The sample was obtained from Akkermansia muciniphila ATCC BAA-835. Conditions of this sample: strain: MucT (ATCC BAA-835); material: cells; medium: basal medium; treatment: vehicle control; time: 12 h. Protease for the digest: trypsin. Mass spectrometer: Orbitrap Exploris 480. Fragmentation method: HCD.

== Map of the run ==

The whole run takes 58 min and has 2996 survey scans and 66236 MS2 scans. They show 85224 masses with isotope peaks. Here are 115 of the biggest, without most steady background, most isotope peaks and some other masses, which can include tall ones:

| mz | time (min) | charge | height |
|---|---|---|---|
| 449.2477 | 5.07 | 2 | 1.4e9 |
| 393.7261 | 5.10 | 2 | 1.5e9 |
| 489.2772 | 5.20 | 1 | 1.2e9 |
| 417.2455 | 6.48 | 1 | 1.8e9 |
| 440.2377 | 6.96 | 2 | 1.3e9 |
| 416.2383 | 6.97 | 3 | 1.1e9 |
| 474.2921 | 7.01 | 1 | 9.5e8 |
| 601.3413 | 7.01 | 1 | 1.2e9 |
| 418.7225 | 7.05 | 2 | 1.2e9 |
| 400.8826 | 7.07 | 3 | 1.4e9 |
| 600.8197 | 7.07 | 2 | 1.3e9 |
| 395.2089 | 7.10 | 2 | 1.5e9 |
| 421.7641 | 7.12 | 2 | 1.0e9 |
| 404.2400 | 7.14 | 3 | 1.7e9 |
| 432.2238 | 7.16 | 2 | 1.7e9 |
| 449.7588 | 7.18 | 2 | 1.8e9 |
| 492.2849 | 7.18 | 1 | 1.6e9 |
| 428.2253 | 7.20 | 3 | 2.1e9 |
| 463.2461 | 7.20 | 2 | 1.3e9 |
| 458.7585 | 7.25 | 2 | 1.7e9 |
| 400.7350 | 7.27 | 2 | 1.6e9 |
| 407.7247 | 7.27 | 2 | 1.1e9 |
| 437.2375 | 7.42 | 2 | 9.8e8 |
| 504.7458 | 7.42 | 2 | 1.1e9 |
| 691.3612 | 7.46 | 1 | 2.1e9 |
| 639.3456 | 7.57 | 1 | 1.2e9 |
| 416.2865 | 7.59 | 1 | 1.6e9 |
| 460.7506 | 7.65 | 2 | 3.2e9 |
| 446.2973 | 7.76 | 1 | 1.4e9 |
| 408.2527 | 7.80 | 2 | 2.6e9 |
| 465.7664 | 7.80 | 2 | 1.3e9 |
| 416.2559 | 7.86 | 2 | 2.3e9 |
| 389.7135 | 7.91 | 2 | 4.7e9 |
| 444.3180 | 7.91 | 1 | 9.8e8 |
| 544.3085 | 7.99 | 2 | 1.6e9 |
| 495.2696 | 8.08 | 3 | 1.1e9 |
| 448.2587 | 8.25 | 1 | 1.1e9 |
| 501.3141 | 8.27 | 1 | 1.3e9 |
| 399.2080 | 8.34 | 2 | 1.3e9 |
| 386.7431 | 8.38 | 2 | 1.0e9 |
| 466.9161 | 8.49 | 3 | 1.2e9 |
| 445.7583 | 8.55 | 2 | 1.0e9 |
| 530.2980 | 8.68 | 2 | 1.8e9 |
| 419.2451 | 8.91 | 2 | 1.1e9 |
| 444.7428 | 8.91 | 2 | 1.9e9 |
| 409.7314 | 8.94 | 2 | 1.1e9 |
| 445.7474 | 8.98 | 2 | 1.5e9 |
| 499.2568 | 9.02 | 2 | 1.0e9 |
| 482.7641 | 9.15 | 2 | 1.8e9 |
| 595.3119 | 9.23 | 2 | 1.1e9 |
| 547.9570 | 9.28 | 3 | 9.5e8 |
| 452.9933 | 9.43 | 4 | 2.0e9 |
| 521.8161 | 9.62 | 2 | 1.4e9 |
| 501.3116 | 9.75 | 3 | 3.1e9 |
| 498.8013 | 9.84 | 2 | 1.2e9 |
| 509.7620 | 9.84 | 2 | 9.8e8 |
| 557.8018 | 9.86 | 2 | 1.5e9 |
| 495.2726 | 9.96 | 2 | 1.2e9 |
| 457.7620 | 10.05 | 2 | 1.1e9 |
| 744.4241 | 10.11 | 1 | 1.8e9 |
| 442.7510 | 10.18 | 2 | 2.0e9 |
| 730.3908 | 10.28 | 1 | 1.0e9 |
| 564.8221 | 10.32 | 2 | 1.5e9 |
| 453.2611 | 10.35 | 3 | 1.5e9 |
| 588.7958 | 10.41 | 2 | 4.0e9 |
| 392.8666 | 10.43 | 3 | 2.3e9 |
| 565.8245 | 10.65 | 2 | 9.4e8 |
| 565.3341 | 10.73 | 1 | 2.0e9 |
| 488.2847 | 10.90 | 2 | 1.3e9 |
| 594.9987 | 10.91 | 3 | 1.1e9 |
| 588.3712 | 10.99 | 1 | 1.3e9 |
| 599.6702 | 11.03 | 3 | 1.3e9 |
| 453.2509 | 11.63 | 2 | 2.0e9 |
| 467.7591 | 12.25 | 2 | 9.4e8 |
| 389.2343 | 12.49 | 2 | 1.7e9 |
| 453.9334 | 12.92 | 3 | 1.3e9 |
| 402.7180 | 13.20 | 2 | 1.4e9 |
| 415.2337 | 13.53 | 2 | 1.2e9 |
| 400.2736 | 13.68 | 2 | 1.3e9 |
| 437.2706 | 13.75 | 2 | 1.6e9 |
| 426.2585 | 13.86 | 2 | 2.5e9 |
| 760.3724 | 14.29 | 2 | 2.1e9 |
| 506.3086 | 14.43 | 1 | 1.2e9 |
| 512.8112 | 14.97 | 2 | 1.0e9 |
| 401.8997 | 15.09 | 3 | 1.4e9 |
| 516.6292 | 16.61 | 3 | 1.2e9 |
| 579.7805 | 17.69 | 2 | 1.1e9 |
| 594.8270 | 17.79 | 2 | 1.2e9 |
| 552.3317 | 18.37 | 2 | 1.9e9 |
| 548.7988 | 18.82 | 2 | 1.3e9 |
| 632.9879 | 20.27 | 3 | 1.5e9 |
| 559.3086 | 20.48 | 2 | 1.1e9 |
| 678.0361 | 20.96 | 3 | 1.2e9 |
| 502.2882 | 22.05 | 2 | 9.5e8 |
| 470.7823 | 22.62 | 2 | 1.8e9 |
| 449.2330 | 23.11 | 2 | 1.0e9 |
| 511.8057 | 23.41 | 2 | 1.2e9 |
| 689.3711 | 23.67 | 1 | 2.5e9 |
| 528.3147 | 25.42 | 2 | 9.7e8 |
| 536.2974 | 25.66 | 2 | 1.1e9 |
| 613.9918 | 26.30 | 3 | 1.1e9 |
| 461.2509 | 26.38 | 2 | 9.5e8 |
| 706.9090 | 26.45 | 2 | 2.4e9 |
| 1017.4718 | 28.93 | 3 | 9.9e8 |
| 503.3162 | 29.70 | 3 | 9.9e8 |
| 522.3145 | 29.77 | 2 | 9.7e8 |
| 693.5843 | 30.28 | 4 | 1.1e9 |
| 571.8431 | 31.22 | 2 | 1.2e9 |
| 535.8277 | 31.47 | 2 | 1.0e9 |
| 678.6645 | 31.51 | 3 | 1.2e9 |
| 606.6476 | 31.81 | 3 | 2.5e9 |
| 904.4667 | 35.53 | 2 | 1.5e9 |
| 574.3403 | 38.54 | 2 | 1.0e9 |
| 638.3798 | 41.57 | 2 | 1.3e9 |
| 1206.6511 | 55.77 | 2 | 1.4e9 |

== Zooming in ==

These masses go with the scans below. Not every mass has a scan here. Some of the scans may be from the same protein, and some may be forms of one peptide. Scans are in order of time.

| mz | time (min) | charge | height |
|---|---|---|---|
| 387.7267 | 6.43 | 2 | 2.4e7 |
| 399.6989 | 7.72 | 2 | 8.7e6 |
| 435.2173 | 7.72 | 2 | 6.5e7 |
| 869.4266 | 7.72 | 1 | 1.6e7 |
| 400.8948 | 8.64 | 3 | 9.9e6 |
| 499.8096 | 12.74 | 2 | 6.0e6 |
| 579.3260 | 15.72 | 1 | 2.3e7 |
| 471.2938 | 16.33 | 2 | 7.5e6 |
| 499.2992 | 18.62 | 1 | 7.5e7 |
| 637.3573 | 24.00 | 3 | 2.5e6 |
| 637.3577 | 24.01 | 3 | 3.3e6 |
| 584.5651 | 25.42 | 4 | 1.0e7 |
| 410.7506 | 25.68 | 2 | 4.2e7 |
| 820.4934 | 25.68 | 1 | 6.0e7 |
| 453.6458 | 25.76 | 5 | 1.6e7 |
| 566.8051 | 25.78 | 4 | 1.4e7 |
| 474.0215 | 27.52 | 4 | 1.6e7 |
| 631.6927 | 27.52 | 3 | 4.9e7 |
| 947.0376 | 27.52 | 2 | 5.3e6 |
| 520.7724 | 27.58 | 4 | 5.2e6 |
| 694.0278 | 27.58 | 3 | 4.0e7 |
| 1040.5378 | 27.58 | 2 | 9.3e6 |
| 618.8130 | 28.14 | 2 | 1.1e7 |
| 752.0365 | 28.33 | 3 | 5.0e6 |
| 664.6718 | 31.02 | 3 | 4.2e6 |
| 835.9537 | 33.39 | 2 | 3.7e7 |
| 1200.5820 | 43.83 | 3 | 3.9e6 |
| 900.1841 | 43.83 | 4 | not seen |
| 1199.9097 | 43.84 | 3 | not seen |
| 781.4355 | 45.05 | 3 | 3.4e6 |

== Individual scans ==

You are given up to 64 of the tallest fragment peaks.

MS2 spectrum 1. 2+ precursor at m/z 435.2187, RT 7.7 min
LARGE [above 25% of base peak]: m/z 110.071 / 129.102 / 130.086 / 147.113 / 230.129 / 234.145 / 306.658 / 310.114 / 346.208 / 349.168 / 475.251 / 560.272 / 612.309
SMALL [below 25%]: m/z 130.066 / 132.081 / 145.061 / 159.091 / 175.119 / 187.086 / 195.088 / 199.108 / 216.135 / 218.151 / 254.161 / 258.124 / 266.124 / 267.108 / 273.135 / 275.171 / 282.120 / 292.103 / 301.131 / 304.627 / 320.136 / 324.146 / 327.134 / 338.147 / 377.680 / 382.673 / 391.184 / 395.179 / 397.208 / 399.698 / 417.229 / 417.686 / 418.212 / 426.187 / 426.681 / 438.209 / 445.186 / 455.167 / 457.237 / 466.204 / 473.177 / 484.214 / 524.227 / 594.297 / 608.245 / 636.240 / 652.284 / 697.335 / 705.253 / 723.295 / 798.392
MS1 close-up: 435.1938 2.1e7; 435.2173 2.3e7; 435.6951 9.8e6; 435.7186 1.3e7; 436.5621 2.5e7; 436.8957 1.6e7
Assigned peaks:
mz,ion
147.11,y1
218.15,y2
275.17,y3
346.21,y4
475.25,y5
612.31,y6
306.66,y6^2
798.39,y7
399.70,y7^2
258.12,b2
395.18,b3
524.23,b4
652.28,b6
129.10,y1-H2O
130.09,y1-NH3
457.24,y5-H2O
594.30,y6-H2O
391.18,y7-NH3^2
230.13,a2
267.11,int. HE
320.14,int. HEA-H2O
324.15,int. WH
338.15,int. HEA
110.07,imm. H
159.09,imm. W
Candidate: AWHEAGAK
Confidence: 0.99
Looks chimeric with: DGHYYSK, 2+, precursor 435.19. Ions: y2 234.15, b3 310.11, y3 397.21, b4 473.18, y4 560.27, b5 636.24

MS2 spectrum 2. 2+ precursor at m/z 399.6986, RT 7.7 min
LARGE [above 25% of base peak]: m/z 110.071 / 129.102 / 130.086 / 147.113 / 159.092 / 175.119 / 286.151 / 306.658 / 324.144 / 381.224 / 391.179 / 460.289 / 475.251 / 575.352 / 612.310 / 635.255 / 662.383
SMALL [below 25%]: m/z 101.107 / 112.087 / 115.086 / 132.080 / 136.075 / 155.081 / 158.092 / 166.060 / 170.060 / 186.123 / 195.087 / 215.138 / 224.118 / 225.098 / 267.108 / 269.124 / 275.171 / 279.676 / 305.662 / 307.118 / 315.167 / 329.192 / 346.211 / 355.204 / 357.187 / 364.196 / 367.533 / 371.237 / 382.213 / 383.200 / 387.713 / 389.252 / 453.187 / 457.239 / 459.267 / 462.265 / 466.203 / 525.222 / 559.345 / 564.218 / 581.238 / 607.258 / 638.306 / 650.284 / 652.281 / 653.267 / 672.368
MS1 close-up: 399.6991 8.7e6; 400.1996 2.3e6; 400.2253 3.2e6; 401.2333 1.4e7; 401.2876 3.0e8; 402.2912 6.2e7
Relative to scan 1, this peptide measures about 71.04 Da lighter. The two peak together, so the shorter may have broken off the longer in the ion source. Recurring here: scan 1's y1, y3, y4, y5, y6 and y6^2. Moved by the same mass: that scan's b3 to 324.14 (b2 here), b4 to 453.19 (b3 here).
Assigned peaks:
mz,ion
147.11,y1
275.17,y3
346.21,y4
475.25,y5
612.31,y6
306.66,y6^2
324.14,b2
453.19,b3
652.28,b6
129.10,y1-H2O
130.09,y1-NH3
457.24,y5-H2O
267.11,int. HE
101.11,imm. K
110.07,imm. H
159.09,imm. W
Candidate: WHEAGAK
Confidence: 0.99

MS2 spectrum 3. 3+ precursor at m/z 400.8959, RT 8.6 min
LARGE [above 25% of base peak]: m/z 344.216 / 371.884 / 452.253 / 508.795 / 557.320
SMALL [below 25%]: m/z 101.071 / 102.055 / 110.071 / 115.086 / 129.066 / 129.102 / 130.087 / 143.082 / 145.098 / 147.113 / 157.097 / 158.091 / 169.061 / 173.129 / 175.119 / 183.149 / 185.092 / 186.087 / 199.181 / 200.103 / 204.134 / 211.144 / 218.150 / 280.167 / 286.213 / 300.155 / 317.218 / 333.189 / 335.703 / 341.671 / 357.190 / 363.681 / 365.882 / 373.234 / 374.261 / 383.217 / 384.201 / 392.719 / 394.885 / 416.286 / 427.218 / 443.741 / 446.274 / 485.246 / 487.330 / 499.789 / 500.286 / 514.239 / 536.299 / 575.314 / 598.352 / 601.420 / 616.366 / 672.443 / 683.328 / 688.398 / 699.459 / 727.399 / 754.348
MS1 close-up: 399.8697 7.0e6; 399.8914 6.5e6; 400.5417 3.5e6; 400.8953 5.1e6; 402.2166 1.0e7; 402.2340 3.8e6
Assigned peaks:
mz,ion
175.12,y1
280.17,y4^2
344.22,y5^2
452.25,y7^2
508.80,y8^2
557.32,y9^2
371.88,y9^3
185.09,b2
158.09,y1-NH3
335.70,y5-NH3^2
443.74,y7-NH3^2
499.79,y8-H2O^2
500.29,y8-NH3^2
157.10,a2
183.15,int. PL-CO
211.14,int. PL
427.22,int. PLTD
102.06,imm. E
Candidate: SPLTDKRVER
Confidence: 0.99

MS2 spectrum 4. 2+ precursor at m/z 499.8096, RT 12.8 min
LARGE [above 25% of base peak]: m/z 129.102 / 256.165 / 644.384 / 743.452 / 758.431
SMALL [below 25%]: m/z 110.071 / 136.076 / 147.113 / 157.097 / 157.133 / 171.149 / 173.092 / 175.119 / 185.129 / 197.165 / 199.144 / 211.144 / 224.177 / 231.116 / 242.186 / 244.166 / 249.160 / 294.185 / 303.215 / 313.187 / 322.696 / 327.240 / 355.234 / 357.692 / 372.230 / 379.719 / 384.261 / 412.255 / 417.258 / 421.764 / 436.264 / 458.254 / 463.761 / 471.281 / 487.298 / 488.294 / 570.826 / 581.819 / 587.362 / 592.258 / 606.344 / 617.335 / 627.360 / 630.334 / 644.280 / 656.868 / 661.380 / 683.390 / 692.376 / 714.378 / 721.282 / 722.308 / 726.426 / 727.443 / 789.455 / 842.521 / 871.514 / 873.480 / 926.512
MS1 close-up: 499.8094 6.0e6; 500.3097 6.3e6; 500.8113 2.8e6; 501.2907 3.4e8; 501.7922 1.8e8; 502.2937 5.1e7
Assigned peaks:
mz,ion
175.12,y1
303.22,y2
417.26,y3
488.29,y4
587.36,y5
294.19,y5^2
644.38,y6
322.70,y6^2
743.45,y7
372.23,y7^2
842.52,y8
421.76,y8^2
157.10,b2
256.17,b3
355.23,b4
412.26,b5
627.36,y6-NH3
726.43,y7-NH3
129.10,a2
327.24,a4
384.26,a5
171.15,int. VV-CO
199.14,int. VV
Candidate: GVVVGVANKR
Confidence: 0.99

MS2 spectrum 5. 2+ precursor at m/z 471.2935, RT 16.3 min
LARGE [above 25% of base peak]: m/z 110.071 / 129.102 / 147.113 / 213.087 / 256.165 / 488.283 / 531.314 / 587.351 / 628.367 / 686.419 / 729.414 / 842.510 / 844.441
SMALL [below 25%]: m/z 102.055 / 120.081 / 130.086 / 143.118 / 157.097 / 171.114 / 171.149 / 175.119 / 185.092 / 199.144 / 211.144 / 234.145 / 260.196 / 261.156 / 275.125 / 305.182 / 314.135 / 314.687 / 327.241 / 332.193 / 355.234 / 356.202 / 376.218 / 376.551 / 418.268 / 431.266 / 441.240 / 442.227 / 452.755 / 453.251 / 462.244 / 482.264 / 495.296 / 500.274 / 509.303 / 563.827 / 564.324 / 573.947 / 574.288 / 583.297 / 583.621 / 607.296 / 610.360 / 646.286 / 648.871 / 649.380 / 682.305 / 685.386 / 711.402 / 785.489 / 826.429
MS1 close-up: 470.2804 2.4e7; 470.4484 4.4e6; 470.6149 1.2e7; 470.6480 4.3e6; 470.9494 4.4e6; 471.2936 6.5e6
Assigned peaks:
mz,ion
147.11,y1
261.16,y2
332.19,y3
488.28,y5
587.35,y6
686.42,y7
785.49,y8
842.51,y9
157.10,b2
256.17,b3
355.23,b4
130.09,y1-NH3
129.10,a2
327.24,a4
Candidate: VGVVVGVANK
Confidence: 0.99

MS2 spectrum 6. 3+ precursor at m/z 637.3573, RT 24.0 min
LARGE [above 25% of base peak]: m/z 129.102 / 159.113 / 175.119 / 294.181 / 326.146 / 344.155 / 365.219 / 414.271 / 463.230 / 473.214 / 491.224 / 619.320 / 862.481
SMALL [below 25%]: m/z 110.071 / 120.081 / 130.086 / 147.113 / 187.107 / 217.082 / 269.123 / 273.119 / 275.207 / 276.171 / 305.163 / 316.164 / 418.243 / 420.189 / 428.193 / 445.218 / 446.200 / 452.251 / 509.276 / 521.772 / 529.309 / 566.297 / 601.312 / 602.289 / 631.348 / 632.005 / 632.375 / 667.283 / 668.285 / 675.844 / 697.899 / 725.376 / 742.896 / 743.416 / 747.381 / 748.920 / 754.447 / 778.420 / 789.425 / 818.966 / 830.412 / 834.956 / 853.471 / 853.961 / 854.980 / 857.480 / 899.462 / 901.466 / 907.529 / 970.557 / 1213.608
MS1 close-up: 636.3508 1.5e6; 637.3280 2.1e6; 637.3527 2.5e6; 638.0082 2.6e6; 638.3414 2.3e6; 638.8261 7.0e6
Assigned peaks:
mz,ion
147.11,y1
275.21,y2
907.53,y8
632.38,y11^2
697.90,y12^2
754.45,y13^2
818.97,y14^2
862.48,y15^2
187.11,b2
129.10,y1-H2O
130.09,y1-NH3
853.47,y15-H2O^2
853.96,y15-NH3^2
159.11,a2
631.35,precursor-H2O^3
110.07,imm. H
Candidate: SVSELMSLRPEAVHVKK
Confidence: 0.99

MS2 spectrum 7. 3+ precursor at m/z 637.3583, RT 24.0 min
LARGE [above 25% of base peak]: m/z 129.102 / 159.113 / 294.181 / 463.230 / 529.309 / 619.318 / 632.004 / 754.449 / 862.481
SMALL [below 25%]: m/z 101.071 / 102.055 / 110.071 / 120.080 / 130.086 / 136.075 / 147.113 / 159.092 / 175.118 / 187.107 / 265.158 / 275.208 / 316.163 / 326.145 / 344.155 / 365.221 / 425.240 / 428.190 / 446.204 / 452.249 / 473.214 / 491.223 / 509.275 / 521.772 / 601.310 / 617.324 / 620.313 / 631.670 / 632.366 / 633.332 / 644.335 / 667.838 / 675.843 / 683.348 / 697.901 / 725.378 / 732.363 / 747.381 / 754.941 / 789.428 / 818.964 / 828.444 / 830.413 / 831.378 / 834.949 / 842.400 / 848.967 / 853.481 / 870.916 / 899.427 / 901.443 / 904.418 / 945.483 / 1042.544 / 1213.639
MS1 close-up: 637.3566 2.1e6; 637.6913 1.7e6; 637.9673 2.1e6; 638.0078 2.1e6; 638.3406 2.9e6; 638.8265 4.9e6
Same precursor as scan 6 and at about the same time. Shared peaks include that scan's b2, y1, y2, y12^2, y13^2, y14^2 and y15^2.
Assigned peaks:
mz,ion
147.11,y1
275.21,y2
697.90,y12^2
754.45,y13^2
818.96,y14^2
862.48,y15^2
187.11,b2
129.10,y1-H2O
130.09,y1-NH3
853.48,y15-H2O^2
159.11,a2
633.33,int. PEAVHV
102.06,imm. E
110.07,imm. H
Candidate: SVSELMSLRPEAVHVKK
Confidence: 0.90

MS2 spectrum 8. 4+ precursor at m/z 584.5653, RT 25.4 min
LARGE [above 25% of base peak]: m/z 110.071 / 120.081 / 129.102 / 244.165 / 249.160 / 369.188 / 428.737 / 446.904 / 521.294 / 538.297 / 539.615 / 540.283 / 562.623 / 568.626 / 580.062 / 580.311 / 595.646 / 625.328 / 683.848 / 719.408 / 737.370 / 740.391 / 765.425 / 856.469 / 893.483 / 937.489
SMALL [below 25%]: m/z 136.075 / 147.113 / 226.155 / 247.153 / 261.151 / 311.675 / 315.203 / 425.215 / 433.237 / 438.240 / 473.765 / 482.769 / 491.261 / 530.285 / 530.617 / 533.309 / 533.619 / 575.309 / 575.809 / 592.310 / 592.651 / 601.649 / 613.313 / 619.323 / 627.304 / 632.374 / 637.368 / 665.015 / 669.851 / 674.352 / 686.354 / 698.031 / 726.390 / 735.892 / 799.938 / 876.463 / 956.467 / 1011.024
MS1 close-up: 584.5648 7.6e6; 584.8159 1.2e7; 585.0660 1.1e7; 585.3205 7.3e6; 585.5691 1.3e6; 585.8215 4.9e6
Assigned peaks:
mz,ion
147.11,y1
244.17,y2
315.20,y3
533.31,y5
632.37,y6
719.41,y7
856.47,y8
428.74,y8^2
686.35,y12^2
735.89,y13^2
799.94,y14^2
521.29,b4
261.15,b4^2
311.68,b5^2
737.37,b6
369.19,b6^2
433.24,b7^2
482.77,b8^2
540.28,b9^2
627.30,b10^2
683.85,b11^2
740.39,b12^2
539.62,b13^3
568.63,b14^3
601.65,b15^3
937.49,b16^2
625.33,b16^3
1011.02,b17^2
674.35,b17^3
698.03,b18^3
129.10,y1-H2O
226.16,y2-H2O
120.08,b2-NH3^2
473.77,b8-H2O^2
580.06,precursor-H2O^4
580.31,precursor-NH3^4
110.07,imm. H
Candidate: VRQHTDKVDC(+71.04)LLHSVAFAPK
Confidence: 0.75

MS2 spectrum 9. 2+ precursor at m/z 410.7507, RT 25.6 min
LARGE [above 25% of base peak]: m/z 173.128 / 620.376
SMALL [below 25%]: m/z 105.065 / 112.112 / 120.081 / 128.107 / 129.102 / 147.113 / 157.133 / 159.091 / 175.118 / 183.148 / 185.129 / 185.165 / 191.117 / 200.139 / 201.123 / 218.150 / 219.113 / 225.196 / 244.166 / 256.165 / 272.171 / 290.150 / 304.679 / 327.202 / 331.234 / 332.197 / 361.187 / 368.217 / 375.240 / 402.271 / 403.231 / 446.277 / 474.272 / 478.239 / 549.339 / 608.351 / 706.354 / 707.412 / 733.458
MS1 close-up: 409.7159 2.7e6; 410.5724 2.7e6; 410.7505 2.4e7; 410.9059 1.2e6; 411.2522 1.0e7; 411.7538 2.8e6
Assigned peaks:
mz,ion
147.11,y1
218.15,y2
331.23,y3
402.27,y4
549.34,y5
620.38,y6
733.46,y7
201.12,b2
129.10,y1-H2O
200.14,y2-H2O
173.13,a2
244.17,a3
157.13,int. IA-CO
185.13,int. IA
191.12,int. AF-CO
219.11,int. AF
256.17,int. AIA
290.15,int. AFA
332.20,int. IAF
403.23,int. IAFA
120.08,imm. F
Candidate: SIAFAIAK
Confidence: 0.99

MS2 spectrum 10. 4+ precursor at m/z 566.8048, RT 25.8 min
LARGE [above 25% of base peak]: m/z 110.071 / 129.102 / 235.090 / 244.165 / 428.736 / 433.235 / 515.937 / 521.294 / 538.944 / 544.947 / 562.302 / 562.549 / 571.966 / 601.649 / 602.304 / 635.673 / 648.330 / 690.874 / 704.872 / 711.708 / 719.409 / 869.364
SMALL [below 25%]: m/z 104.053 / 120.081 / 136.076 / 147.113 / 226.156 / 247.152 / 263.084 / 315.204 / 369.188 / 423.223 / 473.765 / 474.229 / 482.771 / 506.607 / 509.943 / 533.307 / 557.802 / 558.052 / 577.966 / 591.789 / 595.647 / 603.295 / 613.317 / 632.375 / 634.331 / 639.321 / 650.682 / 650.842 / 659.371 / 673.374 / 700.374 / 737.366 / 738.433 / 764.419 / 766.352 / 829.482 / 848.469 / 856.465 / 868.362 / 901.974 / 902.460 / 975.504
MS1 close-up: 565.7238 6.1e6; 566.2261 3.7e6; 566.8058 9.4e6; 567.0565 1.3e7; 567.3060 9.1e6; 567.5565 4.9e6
Assigned peaks:
mz,ion
147.11,y1
244.17,y2
315.20,y3
533.31,y5
632.38,y6
719.41,y7
856.47,y8
428.74,y8^2
650.84,y12^2
700.37,y13^2
764.42,y14^2
521.29,b4
737.37,b6
369.19,b6^2
433.24,b7^2
482.77,b8^2
591.79,b10^2
648.33,b11^2
704.87,b12^2
515.94,b13^3
544.95,b14^3
577.97,b15^3
901.97,b16^2
601.65,b16^3
975.50,b17^2
129.10,y1-H2O
226.16,y2-H2O
120.08,b2-NH3^2
473.77,b8-H2O^2
639.32,b11-H2O^2
562.30,precursor-H2O^4
562.55,precursor-NH3^4
110.07,imm. H
Candidate: VRQHTDKVDCLLHSVAFAPK
Confidence: 0.99

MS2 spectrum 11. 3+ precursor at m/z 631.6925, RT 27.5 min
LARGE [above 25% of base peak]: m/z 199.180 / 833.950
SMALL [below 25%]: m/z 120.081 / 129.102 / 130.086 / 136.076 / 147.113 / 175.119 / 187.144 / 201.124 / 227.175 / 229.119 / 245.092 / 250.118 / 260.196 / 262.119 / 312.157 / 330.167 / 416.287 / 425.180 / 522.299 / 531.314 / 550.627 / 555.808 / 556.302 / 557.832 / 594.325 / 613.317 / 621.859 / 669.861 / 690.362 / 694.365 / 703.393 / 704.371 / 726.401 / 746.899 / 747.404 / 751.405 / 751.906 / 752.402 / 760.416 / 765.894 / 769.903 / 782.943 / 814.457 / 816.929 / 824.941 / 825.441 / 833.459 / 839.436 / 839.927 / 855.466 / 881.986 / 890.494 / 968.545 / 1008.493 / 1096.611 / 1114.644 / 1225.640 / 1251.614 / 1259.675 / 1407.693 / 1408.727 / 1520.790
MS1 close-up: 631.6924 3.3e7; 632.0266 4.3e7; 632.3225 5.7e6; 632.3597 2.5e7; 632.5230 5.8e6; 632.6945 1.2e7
Assigned peaks:
mz,ion
147.11,y1
260.20,y2
416.29,y4
531.31,y5
557.83,y10^2
621.86,y11^2
703.39,y12^2
760.42,y13^2
833.95,y14^2
556.30,y14^3
890.49,y15^2
227.18,b2
129.10,y1-H2O
130.09,y1-NH3
751.41,y13-H2O^2
751.91,y13-NH3^2
824.94,y14-H2O^2
825.44,y14-NH3^2
881.99,y15-NH3^2
199.18,a2
262.12,int. FN
425.18,int. FNY
120.08,imm. F
136.08,imm. Y
752.40,y13-NH3^2 isotope
Candidate: LIFNYQGERLKDGVLK
Confidence: 0.99

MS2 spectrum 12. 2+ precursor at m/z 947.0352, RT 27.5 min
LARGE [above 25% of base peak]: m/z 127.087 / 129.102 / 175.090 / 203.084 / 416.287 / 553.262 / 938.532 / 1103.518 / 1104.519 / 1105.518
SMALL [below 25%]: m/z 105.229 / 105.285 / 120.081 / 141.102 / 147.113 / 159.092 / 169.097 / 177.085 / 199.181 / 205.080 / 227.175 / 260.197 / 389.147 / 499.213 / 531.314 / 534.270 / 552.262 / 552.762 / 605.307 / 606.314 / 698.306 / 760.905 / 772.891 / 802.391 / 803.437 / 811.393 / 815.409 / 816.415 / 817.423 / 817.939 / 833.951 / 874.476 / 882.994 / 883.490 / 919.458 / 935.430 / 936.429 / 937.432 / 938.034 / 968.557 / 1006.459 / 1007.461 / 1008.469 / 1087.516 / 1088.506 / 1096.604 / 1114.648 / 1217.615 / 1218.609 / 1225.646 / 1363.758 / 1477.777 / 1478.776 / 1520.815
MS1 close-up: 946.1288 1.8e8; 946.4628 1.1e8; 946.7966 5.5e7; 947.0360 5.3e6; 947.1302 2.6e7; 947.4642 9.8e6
Same neutral mass as scan 11, in a different charge state and at about the same time. The peaks in common include scan 11's b2, y1, y2, y4, y5 and y14^2.
Assigned peaks:
mz,ion
147.11,y1
260.20,y2
416.29,y4
531.31,y5
1114.65,y10
833.95,y14^2
227.18,b2
1477.78,b12
129.10,y1-H2O
199.18,a2
938.03,precursor-H2O^2
120.08,imm. F
1478.78,b12 isotope
Candidate: LIFNYQGERLKDGVLK
Confidence: 0.90
Looks chimeric with: AMADANKIKWQTEMLPAGGTDAGAMQK, 3+, precursor 945.46. Ions: b2 203.08, b4 389.15, y5 534.27, y6 605.31, b8 815.41, y10 935.43, y11 1006.46, y12 1103.52

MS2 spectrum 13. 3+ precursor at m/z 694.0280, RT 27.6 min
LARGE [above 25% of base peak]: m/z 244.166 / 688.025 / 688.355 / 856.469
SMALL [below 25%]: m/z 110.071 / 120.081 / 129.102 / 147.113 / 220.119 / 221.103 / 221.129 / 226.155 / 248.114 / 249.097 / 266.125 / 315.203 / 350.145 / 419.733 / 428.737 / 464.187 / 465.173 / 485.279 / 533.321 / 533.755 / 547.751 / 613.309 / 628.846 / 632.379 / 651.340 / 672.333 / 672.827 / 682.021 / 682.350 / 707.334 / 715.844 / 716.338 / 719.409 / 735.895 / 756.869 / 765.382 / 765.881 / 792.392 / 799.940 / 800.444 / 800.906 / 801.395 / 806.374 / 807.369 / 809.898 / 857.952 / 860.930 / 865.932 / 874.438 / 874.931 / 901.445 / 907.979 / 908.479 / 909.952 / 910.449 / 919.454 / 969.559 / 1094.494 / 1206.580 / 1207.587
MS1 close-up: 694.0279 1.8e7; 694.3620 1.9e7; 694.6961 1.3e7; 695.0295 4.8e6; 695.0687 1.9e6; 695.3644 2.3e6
Relative to scan 10, the neutral mass is about 184.13 Da lighter. Recurring here: scan 10's y1, y2, y3, y6, y7, y8 and y8^2. Shifted by that mass, divided by the ion's charge: that scan's b16^2 to 809.90 (b14^2 here).
Assigned peaks:
mz,ion
147.11,y1
244.17,y2
315.20,y3
632.38,y6
719.41,y7
856.47,y8
428.74,y8^2
969.56,y9
485.28,y9^2
628.85,y11^2
735.90,y13^2
799.94,y14^2
907.98,y16^2
651.34,y17^3
266.13,b2
809.90,b14^2
129.10,y1-H2O
226.16,y2-H2O
419.73,y8-H2O^2
248.11,b2-H2O
249.10,b2-NH3
350.15,b3-NH3
464.19,b4-H2O
465.17,b4-NH3
806.37,b7-H2O
807.37,b7-NH3
1094.49,b9-NH3
547.75,b9-NH3^2
1207.59,b10-NH3
672.33,b11-H2O^2
672.83,b11-NH3^2
715.84,b12-H2O^2
716.34,b12-NH3^2
765.38,b13-H2O^2
765.88,b13-NH3^2
800.91,b14-H2O^2
801.40,b14-NH3^2
874.44,b15-H2O^2
874.93,b15-NH3^2
909.95,b16-H2O^2
910.45,b16-NH3^2
688.03,precursor-H2O^3
688.36,precursor-NH3^3
110.07,imm. H
120.08,imm. F
800.44,y14^2 isotope
908.48,y16^2 isotope
Candidate: QHTDKVDC(+71.04)LLHSVAFAPK
Confidence: 0.75

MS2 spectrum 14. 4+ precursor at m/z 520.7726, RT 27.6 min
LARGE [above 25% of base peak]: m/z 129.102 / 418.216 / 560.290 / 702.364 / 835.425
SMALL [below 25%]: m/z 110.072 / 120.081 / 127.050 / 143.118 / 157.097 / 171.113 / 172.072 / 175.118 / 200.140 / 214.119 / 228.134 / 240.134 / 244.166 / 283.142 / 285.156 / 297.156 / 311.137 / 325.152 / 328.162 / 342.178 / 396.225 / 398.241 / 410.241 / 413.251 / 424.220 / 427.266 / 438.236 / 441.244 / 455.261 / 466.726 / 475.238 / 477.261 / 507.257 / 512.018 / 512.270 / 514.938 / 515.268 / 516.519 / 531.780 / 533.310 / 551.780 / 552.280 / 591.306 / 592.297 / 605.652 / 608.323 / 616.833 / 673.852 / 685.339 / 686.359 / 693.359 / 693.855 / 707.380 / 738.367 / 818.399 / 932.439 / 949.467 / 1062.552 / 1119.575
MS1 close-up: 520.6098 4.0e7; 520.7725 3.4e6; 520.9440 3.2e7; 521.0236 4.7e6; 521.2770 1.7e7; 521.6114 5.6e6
Assigned peaks: no ion series assigned
Candidate: no peptide assigned

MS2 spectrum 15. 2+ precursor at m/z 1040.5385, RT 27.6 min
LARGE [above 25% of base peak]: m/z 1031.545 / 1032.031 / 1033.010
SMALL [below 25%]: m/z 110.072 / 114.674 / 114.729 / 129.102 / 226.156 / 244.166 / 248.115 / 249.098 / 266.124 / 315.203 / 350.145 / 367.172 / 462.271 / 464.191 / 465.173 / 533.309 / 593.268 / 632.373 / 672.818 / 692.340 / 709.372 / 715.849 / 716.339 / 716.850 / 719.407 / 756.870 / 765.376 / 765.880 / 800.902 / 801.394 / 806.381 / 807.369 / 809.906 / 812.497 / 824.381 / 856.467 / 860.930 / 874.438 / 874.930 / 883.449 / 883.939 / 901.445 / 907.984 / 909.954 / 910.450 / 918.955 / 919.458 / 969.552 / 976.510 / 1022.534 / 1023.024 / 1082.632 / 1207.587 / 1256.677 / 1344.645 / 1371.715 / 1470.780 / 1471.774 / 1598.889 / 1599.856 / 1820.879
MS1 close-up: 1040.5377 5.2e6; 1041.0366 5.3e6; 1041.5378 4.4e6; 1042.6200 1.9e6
Against scan 10, this peptide measures about 184.13 Da lighter. Shared peaks include that scan's y2, y3, y5, y6, y7 and y8. Moved by the same mass, divided by the ion's charge: that scan's b16^2 to 809.91 (b14^2 here), b17^2 to 883.45 (b15^2 here).
Assigned peaks:
mz,ion
244.17,y2
315.20,y3
462.27,y4
533.31,y5
632.37,y6
719.41,y7
856.47,y8
969.55,y9
1082.63,y10
1256.68,y11
1371.72,y12
1470.78,y13
1598.89,y14
907.98,y16^2
976.51,y17^2
266.12,b2
367.17,b3
709.37,b6
824.38,b7
809.91,b14^2
883.45,b15^2
918.96,b16^2
129.10,y1-H2O
226.16,y2-H2O
248.12,b2-H2O
249.10,b2-NH3
350.15,b3-NH3
464.19,b4-H2O
465.17,b4-NH3
593.27,b5-NH3
692.34,b6-NH3
806.38,b7-H2O
807.37,b7-NH3
1207.59,b10-NH3
1344.65,b11-NH3
672.82,b11-NH3^2
715.85,b12-H2O^2
716.34,b12-NH3^2
765.38,b13-H2O^2
765.88,b13-NH3^2
800.90,b14-H2O^2
801.39,b14-NH3^2
874.44,b15-H2O^2
874.93,b15-NH3^2
909.95,b16-H2O^2
910.45,b16-NH3^2
1031.55,precursor-H2O^2
1032.03,precursor-NH3^2
110.07,imm. H
919.46,b16^2 isotope
1471.77,y13 isotope
Candidate: QHTDKVDC(+71.04)LLHSVAFAPK
Confidence: 0.90

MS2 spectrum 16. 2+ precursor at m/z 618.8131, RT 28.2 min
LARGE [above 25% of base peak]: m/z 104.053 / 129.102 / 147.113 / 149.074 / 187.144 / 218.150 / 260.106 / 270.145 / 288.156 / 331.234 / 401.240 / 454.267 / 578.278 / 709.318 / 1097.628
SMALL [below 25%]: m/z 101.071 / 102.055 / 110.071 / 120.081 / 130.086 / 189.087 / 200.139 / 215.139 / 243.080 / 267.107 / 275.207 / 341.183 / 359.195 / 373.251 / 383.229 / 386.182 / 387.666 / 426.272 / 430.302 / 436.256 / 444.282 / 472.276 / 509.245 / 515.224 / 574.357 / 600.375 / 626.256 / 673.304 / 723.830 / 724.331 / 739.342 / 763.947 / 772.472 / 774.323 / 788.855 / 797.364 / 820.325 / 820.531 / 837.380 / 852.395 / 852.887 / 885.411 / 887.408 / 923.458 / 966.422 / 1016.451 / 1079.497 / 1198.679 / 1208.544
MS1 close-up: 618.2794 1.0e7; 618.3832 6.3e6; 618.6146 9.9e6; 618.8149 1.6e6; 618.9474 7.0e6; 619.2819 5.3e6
Assigned peaks:
mz,ion
923.46,y9
102.06,a1
120.08,imm. F
Candidate: EALGGSFLETGR
Confidence: 0.60

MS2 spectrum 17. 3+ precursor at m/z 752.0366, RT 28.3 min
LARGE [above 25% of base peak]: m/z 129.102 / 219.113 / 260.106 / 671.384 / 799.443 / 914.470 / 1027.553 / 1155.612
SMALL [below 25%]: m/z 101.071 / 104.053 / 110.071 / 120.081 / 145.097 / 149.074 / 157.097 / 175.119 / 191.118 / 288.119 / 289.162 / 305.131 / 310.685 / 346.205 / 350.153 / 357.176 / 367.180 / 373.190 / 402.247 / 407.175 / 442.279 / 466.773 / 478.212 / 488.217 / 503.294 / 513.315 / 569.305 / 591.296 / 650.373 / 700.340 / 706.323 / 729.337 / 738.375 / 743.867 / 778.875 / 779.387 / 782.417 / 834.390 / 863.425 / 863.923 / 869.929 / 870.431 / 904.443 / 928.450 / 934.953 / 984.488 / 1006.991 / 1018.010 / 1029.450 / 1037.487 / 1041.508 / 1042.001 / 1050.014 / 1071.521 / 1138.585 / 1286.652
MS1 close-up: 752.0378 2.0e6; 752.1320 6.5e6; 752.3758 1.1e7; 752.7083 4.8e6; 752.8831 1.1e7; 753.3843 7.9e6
Assigned peaks:
mz,ion
175.12,y1
442.28,y4
513.32,y5
650.37,y6
1071.52,y9
157.10,b2
729.34,b13-H2O^2
129.10,a2
104.05,imm. M
110.07,imm. H
120.08,imm. F
Candidate: GVSGFSTMFK(+42.01)VYEEHAPLGR
Confidence: 0.80
Looks chimeric with: AFMQLDQPATINR, 2+, precursor 752.88. Ions: b2 219.11, y2 289.16, b3 350.15, y3 402.25, b4 478.21, y4 503.29, b5 591.30, y6 671.38, b6 706.32, y7 799.44, y8 914.47, y9 1027.55, y10 1155.61, y11 1286.65

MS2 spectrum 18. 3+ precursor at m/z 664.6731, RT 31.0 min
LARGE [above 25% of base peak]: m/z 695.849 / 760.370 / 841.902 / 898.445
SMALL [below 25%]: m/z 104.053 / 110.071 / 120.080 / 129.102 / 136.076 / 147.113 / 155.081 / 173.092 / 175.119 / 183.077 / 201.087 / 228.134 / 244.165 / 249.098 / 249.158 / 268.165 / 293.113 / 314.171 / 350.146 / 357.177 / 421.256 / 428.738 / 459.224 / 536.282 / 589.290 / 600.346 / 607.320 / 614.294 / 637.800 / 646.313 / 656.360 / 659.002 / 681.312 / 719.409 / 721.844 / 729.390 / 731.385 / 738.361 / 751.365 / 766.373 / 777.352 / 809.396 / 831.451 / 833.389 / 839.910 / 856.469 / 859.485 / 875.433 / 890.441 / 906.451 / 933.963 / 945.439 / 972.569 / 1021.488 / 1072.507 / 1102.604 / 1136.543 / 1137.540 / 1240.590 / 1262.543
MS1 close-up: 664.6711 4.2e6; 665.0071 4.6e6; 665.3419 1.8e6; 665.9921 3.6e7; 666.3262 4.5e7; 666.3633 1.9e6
Compared with scan 15, this peptide measures about 88.06 Da lighter. Shared peaks include scan 15's y2, y7 and y8.
Assigned peaks:
mz,ion
147.11,y1
244.17,y2
719.41,y7
856.47,y8
428.74,y8^2
249.10,b2
350.15,b3
1136.54,b10
129.10,y1-H2O
721.84,b13-NH3^2
659.00,precursor-NH3^3
110.07,imm. H
120.08,imm. F
1137.54,b10 isotope
Candidate: (-17.03)-QHTDKVDCLLHSVAFAPK
Confidence: 0.90

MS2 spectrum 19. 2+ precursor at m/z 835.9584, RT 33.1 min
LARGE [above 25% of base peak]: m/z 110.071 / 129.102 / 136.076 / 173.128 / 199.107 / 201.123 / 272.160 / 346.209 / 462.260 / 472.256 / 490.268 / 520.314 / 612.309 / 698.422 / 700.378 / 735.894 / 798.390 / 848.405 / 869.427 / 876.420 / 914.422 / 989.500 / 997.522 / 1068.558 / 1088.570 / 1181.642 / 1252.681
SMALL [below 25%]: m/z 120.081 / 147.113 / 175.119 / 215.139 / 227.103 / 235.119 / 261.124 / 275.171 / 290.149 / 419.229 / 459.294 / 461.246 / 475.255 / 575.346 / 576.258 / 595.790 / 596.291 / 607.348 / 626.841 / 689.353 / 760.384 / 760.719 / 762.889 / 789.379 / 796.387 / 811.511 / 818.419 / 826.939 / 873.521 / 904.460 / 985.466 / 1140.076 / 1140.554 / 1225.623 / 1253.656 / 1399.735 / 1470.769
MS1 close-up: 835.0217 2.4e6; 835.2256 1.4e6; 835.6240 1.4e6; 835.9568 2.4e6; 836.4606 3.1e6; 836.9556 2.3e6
Compared with scan 1, the neutral mass is about 801.48 Da heavier. Recurring here: that scan's y1, y3, y4, y5, y6 and y7.
Assigned peaks:
mz,ion
147.11,y1
275.17,y3
346.21,y4
475.26,y5
612.31,y6
798.39,y7
869.43,y8
997.52,y9
1068.56,y10
1181.64,y11
1252.68,y12
626.84,y12^2
1399.74,y13
700.38,y13^2
735.89,y14^2
201.12,b2
272.16,b3
419.23,b4
490.27,b5
873.52,b9
129.10,y1-H2O
472.26,b5-H2O
173.13,a2
290.15,int. AFA
110.07,imm. H
120.08,imm. F
Candidate: SIAFAIAKAWHEAGAK
Confidence: 0.99

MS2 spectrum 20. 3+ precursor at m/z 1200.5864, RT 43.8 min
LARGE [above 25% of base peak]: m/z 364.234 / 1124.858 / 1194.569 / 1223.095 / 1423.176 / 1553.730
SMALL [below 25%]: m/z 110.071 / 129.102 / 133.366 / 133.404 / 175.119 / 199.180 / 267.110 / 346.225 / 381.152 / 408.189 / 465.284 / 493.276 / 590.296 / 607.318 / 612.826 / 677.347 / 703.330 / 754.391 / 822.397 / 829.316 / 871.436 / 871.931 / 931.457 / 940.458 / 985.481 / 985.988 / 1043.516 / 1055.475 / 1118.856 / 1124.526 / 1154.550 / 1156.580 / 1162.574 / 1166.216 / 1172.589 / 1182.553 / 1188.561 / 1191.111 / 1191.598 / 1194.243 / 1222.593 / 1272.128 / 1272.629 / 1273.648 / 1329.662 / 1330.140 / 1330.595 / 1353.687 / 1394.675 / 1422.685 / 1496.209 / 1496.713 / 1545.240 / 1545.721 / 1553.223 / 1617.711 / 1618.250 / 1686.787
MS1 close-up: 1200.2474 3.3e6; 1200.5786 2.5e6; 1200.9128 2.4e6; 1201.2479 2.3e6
Assigned peaks:
mz,ion
175.12,y1
612.83,y10^2
1353.69,y11
677.35,y11^2
985.48,y17^2
1124.53,y19^2
1222.59,y21^2
1272.13,y22^2
1329.66,y23^2
1422.69,y25^2
1496.21,y26^2
1553.22,y27^2
364.23,b3
493.28,b4
607.32,b5
754.39,b6
940.46,b8
1055.48,b9
1154.55,b10
871.44,b15^2
346.23,b3-H2O
590.30,b5-NH3
1496.71,b13-NH3
199.18,a2
465.28,a4
1194.24,precursor-NH3^3
381.15,int. HEN
703.33,int. PVYDLD
110.07,imm. H
871.93,b15^2 isotope
985.99,y17^2 isotope
1194.57,precursor-NH3^3 isotope
1223.10,y21^2 isotope
1272.63,y22^2 isotope
1423.18,y25^2 isotope
1553.73,y27^2 isotope
Candidate: LIHENFGEDVPVYDLDVSSDESVNAFFERVR selected as M+2
Confidence: 0.90

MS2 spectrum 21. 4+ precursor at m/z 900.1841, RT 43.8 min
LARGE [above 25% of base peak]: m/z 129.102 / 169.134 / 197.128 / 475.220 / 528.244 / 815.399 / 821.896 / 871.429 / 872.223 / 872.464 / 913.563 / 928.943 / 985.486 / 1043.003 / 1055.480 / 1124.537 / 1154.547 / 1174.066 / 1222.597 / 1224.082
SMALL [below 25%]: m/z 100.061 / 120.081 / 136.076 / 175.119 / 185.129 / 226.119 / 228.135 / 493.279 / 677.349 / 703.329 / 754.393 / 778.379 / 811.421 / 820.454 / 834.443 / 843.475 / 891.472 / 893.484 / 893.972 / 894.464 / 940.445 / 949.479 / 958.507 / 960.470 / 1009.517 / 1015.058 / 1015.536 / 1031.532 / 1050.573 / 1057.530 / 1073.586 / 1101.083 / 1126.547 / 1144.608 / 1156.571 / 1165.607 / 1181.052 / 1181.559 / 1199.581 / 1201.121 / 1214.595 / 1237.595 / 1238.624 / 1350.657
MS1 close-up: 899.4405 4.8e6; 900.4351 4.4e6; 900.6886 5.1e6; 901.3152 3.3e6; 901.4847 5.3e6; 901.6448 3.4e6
Assigned peaks:
mz,ion
175.12,y1
677.35,y11^2
778.38,y13^2
821.90,y14^2
985.49,y17^2
1043.00,y18^2
1124.54,y19^2
1174.07,y20^2
1222.60,y21^2
815.40,y21^3
493.28,b4
754.39,b6
811.42,b7
940.45,b8
1055.48,b9
528.24,b9^2
1154.55,b10
1350.66,b12
871.43,b15^2
928.94,b16^2
1126.55,a10
169.13,int. VP-CO
197.13,int. VP
475.22,int. PVYD
703.33,int. PVYDLD
120.08,imm. F
136.08,imm. Y
Candidate: LIHENFGEDVPVYDLDVSSDESVNAFFERVR
Confidence: 0.99

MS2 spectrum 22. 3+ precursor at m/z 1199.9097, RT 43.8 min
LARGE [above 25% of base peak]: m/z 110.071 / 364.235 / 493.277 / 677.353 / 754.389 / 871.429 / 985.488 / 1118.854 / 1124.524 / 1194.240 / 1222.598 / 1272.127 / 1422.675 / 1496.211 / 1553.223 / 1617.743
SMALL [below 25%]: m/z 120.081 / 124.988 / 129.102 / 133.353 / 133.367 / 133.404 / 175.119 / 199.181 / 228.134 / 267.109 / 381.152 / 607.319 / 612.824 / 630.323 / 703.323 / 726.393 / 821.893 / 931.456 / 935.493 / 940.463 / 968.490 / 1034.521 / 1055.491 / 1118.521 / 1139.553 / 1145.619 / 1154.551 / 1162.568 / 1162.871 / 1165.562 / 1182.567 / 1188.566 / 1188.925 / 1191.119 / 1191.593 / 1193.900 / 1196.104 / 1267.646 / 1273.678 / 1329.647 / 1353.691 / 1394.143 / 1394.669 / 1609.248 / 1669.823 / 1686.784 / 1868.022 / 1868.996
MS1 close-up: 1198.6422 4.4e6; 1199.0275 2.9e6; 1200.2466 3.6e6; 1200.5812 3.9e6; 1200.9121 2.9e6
Same neutral mass as scan 21, at another charge and at about the same time. Shared peaks include that scan's b10, b15^2, y1, y11^2, y14^2, y17^2, y19^2 and y21^2.
Assigned peaks:
mz,ion
175.12,y1
612.82,y10^2
1353.69,y11
677.35,y11^2
821.89,y14^2
985.49,y17^2
1124.52,y19^2
1222.60,y21^2
1272.13,y22^2
1329.65,y23^2
1394.14,y24^2
1422.68,y25^2
1496.21,y26^2
1553.22,y27^2
1617.74,y28^2
364.24,b3
493.28,b4
607.32,b5
754.39,b6
940.46,b8
1055.49,b9
1154.55,b10
871.43,b15^2
1165.56,y20-NH3^2
1609.25,y28-NH3^2
199.18,a2
726.39,a6
1193.90,precursor-H2O^3
1194.24,precursor-NH3^3
267.11,int. HE
381.15,int. HEN
110.07,imm. H
120.08,imm. F
Candidate: LIHENFGEDVPVYDLDVSSDESVNAFFERVR
Confidence: 0.99

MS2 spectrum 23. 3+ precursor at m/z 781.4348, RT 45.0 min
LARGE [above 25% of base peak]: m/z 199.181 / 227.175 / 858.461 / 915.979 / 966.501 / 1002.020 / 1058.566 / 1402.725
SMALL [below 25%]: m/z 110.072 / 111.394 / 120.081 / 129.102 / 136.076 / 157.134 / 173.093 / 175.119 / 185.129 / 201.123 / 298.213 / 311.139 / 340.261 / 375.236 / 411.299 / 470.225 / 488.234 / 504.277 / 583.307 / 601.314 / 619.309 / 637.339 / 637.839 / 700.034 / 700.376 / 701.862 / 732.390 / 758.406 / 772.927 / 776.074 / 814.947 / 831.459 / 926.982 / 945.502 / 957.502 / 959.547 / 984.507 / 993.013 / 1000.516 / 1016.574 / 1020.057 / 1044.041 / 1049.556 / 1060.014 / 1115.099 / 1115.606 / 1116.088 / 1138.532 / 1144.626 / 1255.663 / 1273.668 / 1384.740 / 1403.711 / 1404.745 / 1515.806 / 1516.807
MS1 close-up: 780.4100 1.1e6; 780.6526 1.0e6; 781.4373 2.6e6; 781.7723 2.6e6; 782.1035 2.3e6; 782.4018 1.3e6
Assigned peaks:
mz,ion
175.12,y1
375.24,y3
504.28,y4
619.31,y5
732.39,y6
831.46,y7
959.55,y8
1016.57,y9
1144.63,y10
1273.67,y11
637.34,y11^2
1402.73,y12
701.86,y12^2
1515.81,y13
758.41,y13^2
814.95,y14^2
858.46,y15^2
915.98,y16^2
966.50,y17^2
1002.02,y18^2
1058.57,y19^2
1115.10,y20^2
227.18,b2
340.26,b3
411.30,b4
1255.66,y11-H2O
957.50,y17-H2O^2
993.01,y18-H2O^2
1049.56,y19-H2O^2
199.18,a2
157.13,int. LA-CO
173.09,int. AT
185.13,int. LA
201.12,int. SL
298.21,int. LLA
637.84,y11^2 isotope
1115.61,y20^2 isotope
1516.81,y13 isotope
Candidate: LLLATDSLLEEQGKVLDELSR
Confidence: 0.99

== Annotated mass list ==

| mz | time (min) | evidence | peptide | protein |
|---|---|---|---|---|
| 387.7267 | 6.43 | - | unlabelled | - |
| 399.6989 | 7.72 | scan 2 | WHEAGAK | Enoyl-[acyl-carrier-protein] reductase [NADH] (B2UM18) |
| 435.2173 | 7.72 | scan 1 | AWHEAGAK | Enoyl-[acyl-carrier-protein] reductase [NADH] (B2UM18) |
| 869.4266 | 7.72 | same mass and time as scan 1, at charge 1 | AWHEAGAK | Enoyl-[acyl-carrier-protein] reductase [NADH] (B2UM18) |
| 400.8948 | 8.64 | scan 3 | SPLTDKRVER | Miro domain protein (B2UMM4) |
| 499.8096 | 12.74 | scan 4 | GVVVGVANKR | Enoyl-[acyl-carrier-protein] reductase [NADH] (B2UM18) |
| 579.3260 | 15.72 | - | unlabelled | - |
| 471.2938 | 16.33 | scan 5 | VGVVVGVANK | Enoyl-[acyl-carrier-protein] reductase [NADH] (B2UM18) |
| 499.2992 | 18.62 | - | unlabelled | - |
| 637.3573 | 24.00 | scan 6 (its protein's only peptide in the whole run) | SVSELMSLRPEAVHVKK | P-type Zn(2+) transporter (B2UR36) (rests on one peptide) |
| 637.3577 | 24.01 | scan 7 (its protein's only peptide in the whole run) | SVSELMSLRPEAVHVKK | P-type Zn(2+) transporter (B2UR36) (rests on one peptide) |
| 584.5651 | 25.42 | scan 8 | VRQHTDKVDC(+71.04)LLHSVAFAPK (uncertain) | Enoyl-[acyl-carrier-protein] reductase [NADH] (B2UM18), if the peptide is right |
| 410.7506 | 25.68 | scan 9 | SIAFAIAK | Enoyl-[acyl-carrier-protein] reductase [NADH] (B2UM18) |
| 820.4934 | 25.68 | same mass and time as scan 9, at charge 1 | SIAFAIAK | Enoyl-[acyl-carrier-protein] reductase [NADH] (B2UM18) |
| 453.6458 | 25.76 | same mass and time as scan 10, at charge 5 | VRQHTDKVDCLLHSVAFAPK | Enoyl-[acyl-carrier-protein] reductase [NADH] (B2UM18) |
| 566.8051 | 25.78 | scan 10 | VRQHTDKVDCLLHSVAFAPK | Enoyl-[acyl-carrier-protein] reductase [NADH] (B2UM18) |
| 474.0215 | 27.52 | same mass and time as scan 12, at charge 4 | LIFNYQGERLKDGVLK | Enoyl-[acyl-carrier-protein] reductase [NADH] (B2UM18) |
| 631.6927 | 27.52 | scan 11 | LIFNYQGERLKDGVLK | Enoyl-[acyl-carrier-protein] reductase [NADH] (B2UM18) |
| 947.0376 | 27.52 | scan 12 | LIFNYQGERLKDGVLK | Enoyl-[acyl-carrier-protein] reductase [NADH] (B2UM18) |
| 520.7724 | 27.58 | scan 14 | unlabelled | - |
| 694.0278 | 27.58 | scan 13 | QHTDKVDC(+71.04)LLHSVAFAPK (uncertain) | Enoyl-[acyl-carrier-protein] reductase [NADH] (B2UM18), if the peptide is right |
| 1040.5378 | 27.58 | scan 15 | QHTDKVDC(+71.04)LLHSVAFAPK | Enoyl-[acyl-carrier-protein] reductase [NADH] (B2UM18) |
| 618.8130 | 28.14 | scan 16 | EALGGSFLETGR (uncertain) | Enoyl-[acyl-carrier-protein] reductase [NADH] (B2UM18), if the peptide is right |
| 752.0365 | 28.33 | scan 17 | GVSGFSTMFK(+42.01)VYEEHAPLGR (uncertain) | a variant or close relative of Enoyl-[acyl-carrier-protein] reductase [NADH] (B2UM18), if the peptide is right |
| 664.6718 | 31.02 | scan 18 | (-17.03)-QHTDKVDCLLHSVAFAPK | Enoyl-[acyl-carrier-protein] reductase [NADH] (B2UM18) |
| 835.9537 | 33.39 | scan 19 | SIAFAIAKAWHEAGAK | Enoyl-[acyl-carrier-protein] reductase [NADH] (B2UM18) |
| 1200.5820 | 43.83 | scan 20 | LIHENFGEDVPVYDLDVSSDESVNAFFERVR selected as M+2 | Enoyl-[acyl-carrier-protein] reductase [NADH] (B2UM18) |
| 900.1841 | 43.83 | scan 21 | LIHENFGEDVPVYDLDVSSDESVNAFFERVR | Enoyl-[acyl-carrier-protein] reductase [NADH] (B2UM18) |
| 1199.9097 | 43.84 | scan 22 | LIHENFGEDVPVYDLDVSSDESVNAFFERVR | Enoyl-[acyl-carrier-protein] reductase [NADH] (B2UM18) |
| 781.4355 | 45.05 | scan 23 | LLLATDSLLEEQGKVLDELSR | Miro domain protein (B2UMM4) |

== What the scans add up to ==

- Scans 1, 2, 4, 5, 9, 10, 11, 12, 15, 18, 19, 20, 21 and 22: 10 peptides of Enoyl-[acyl-carrier-protein] reductase [NADH] (Amuc_1642, B2UM18). These scans cover residues 10-101 of its 260 residues. Scans 8, 13, 16 and 17 may belong here too.
- Scans 3 and 23: 2 peptides of Miro domain protein (Amuc_1762, B2UMM4). These scans cover residues 234-264 of its 555 residues.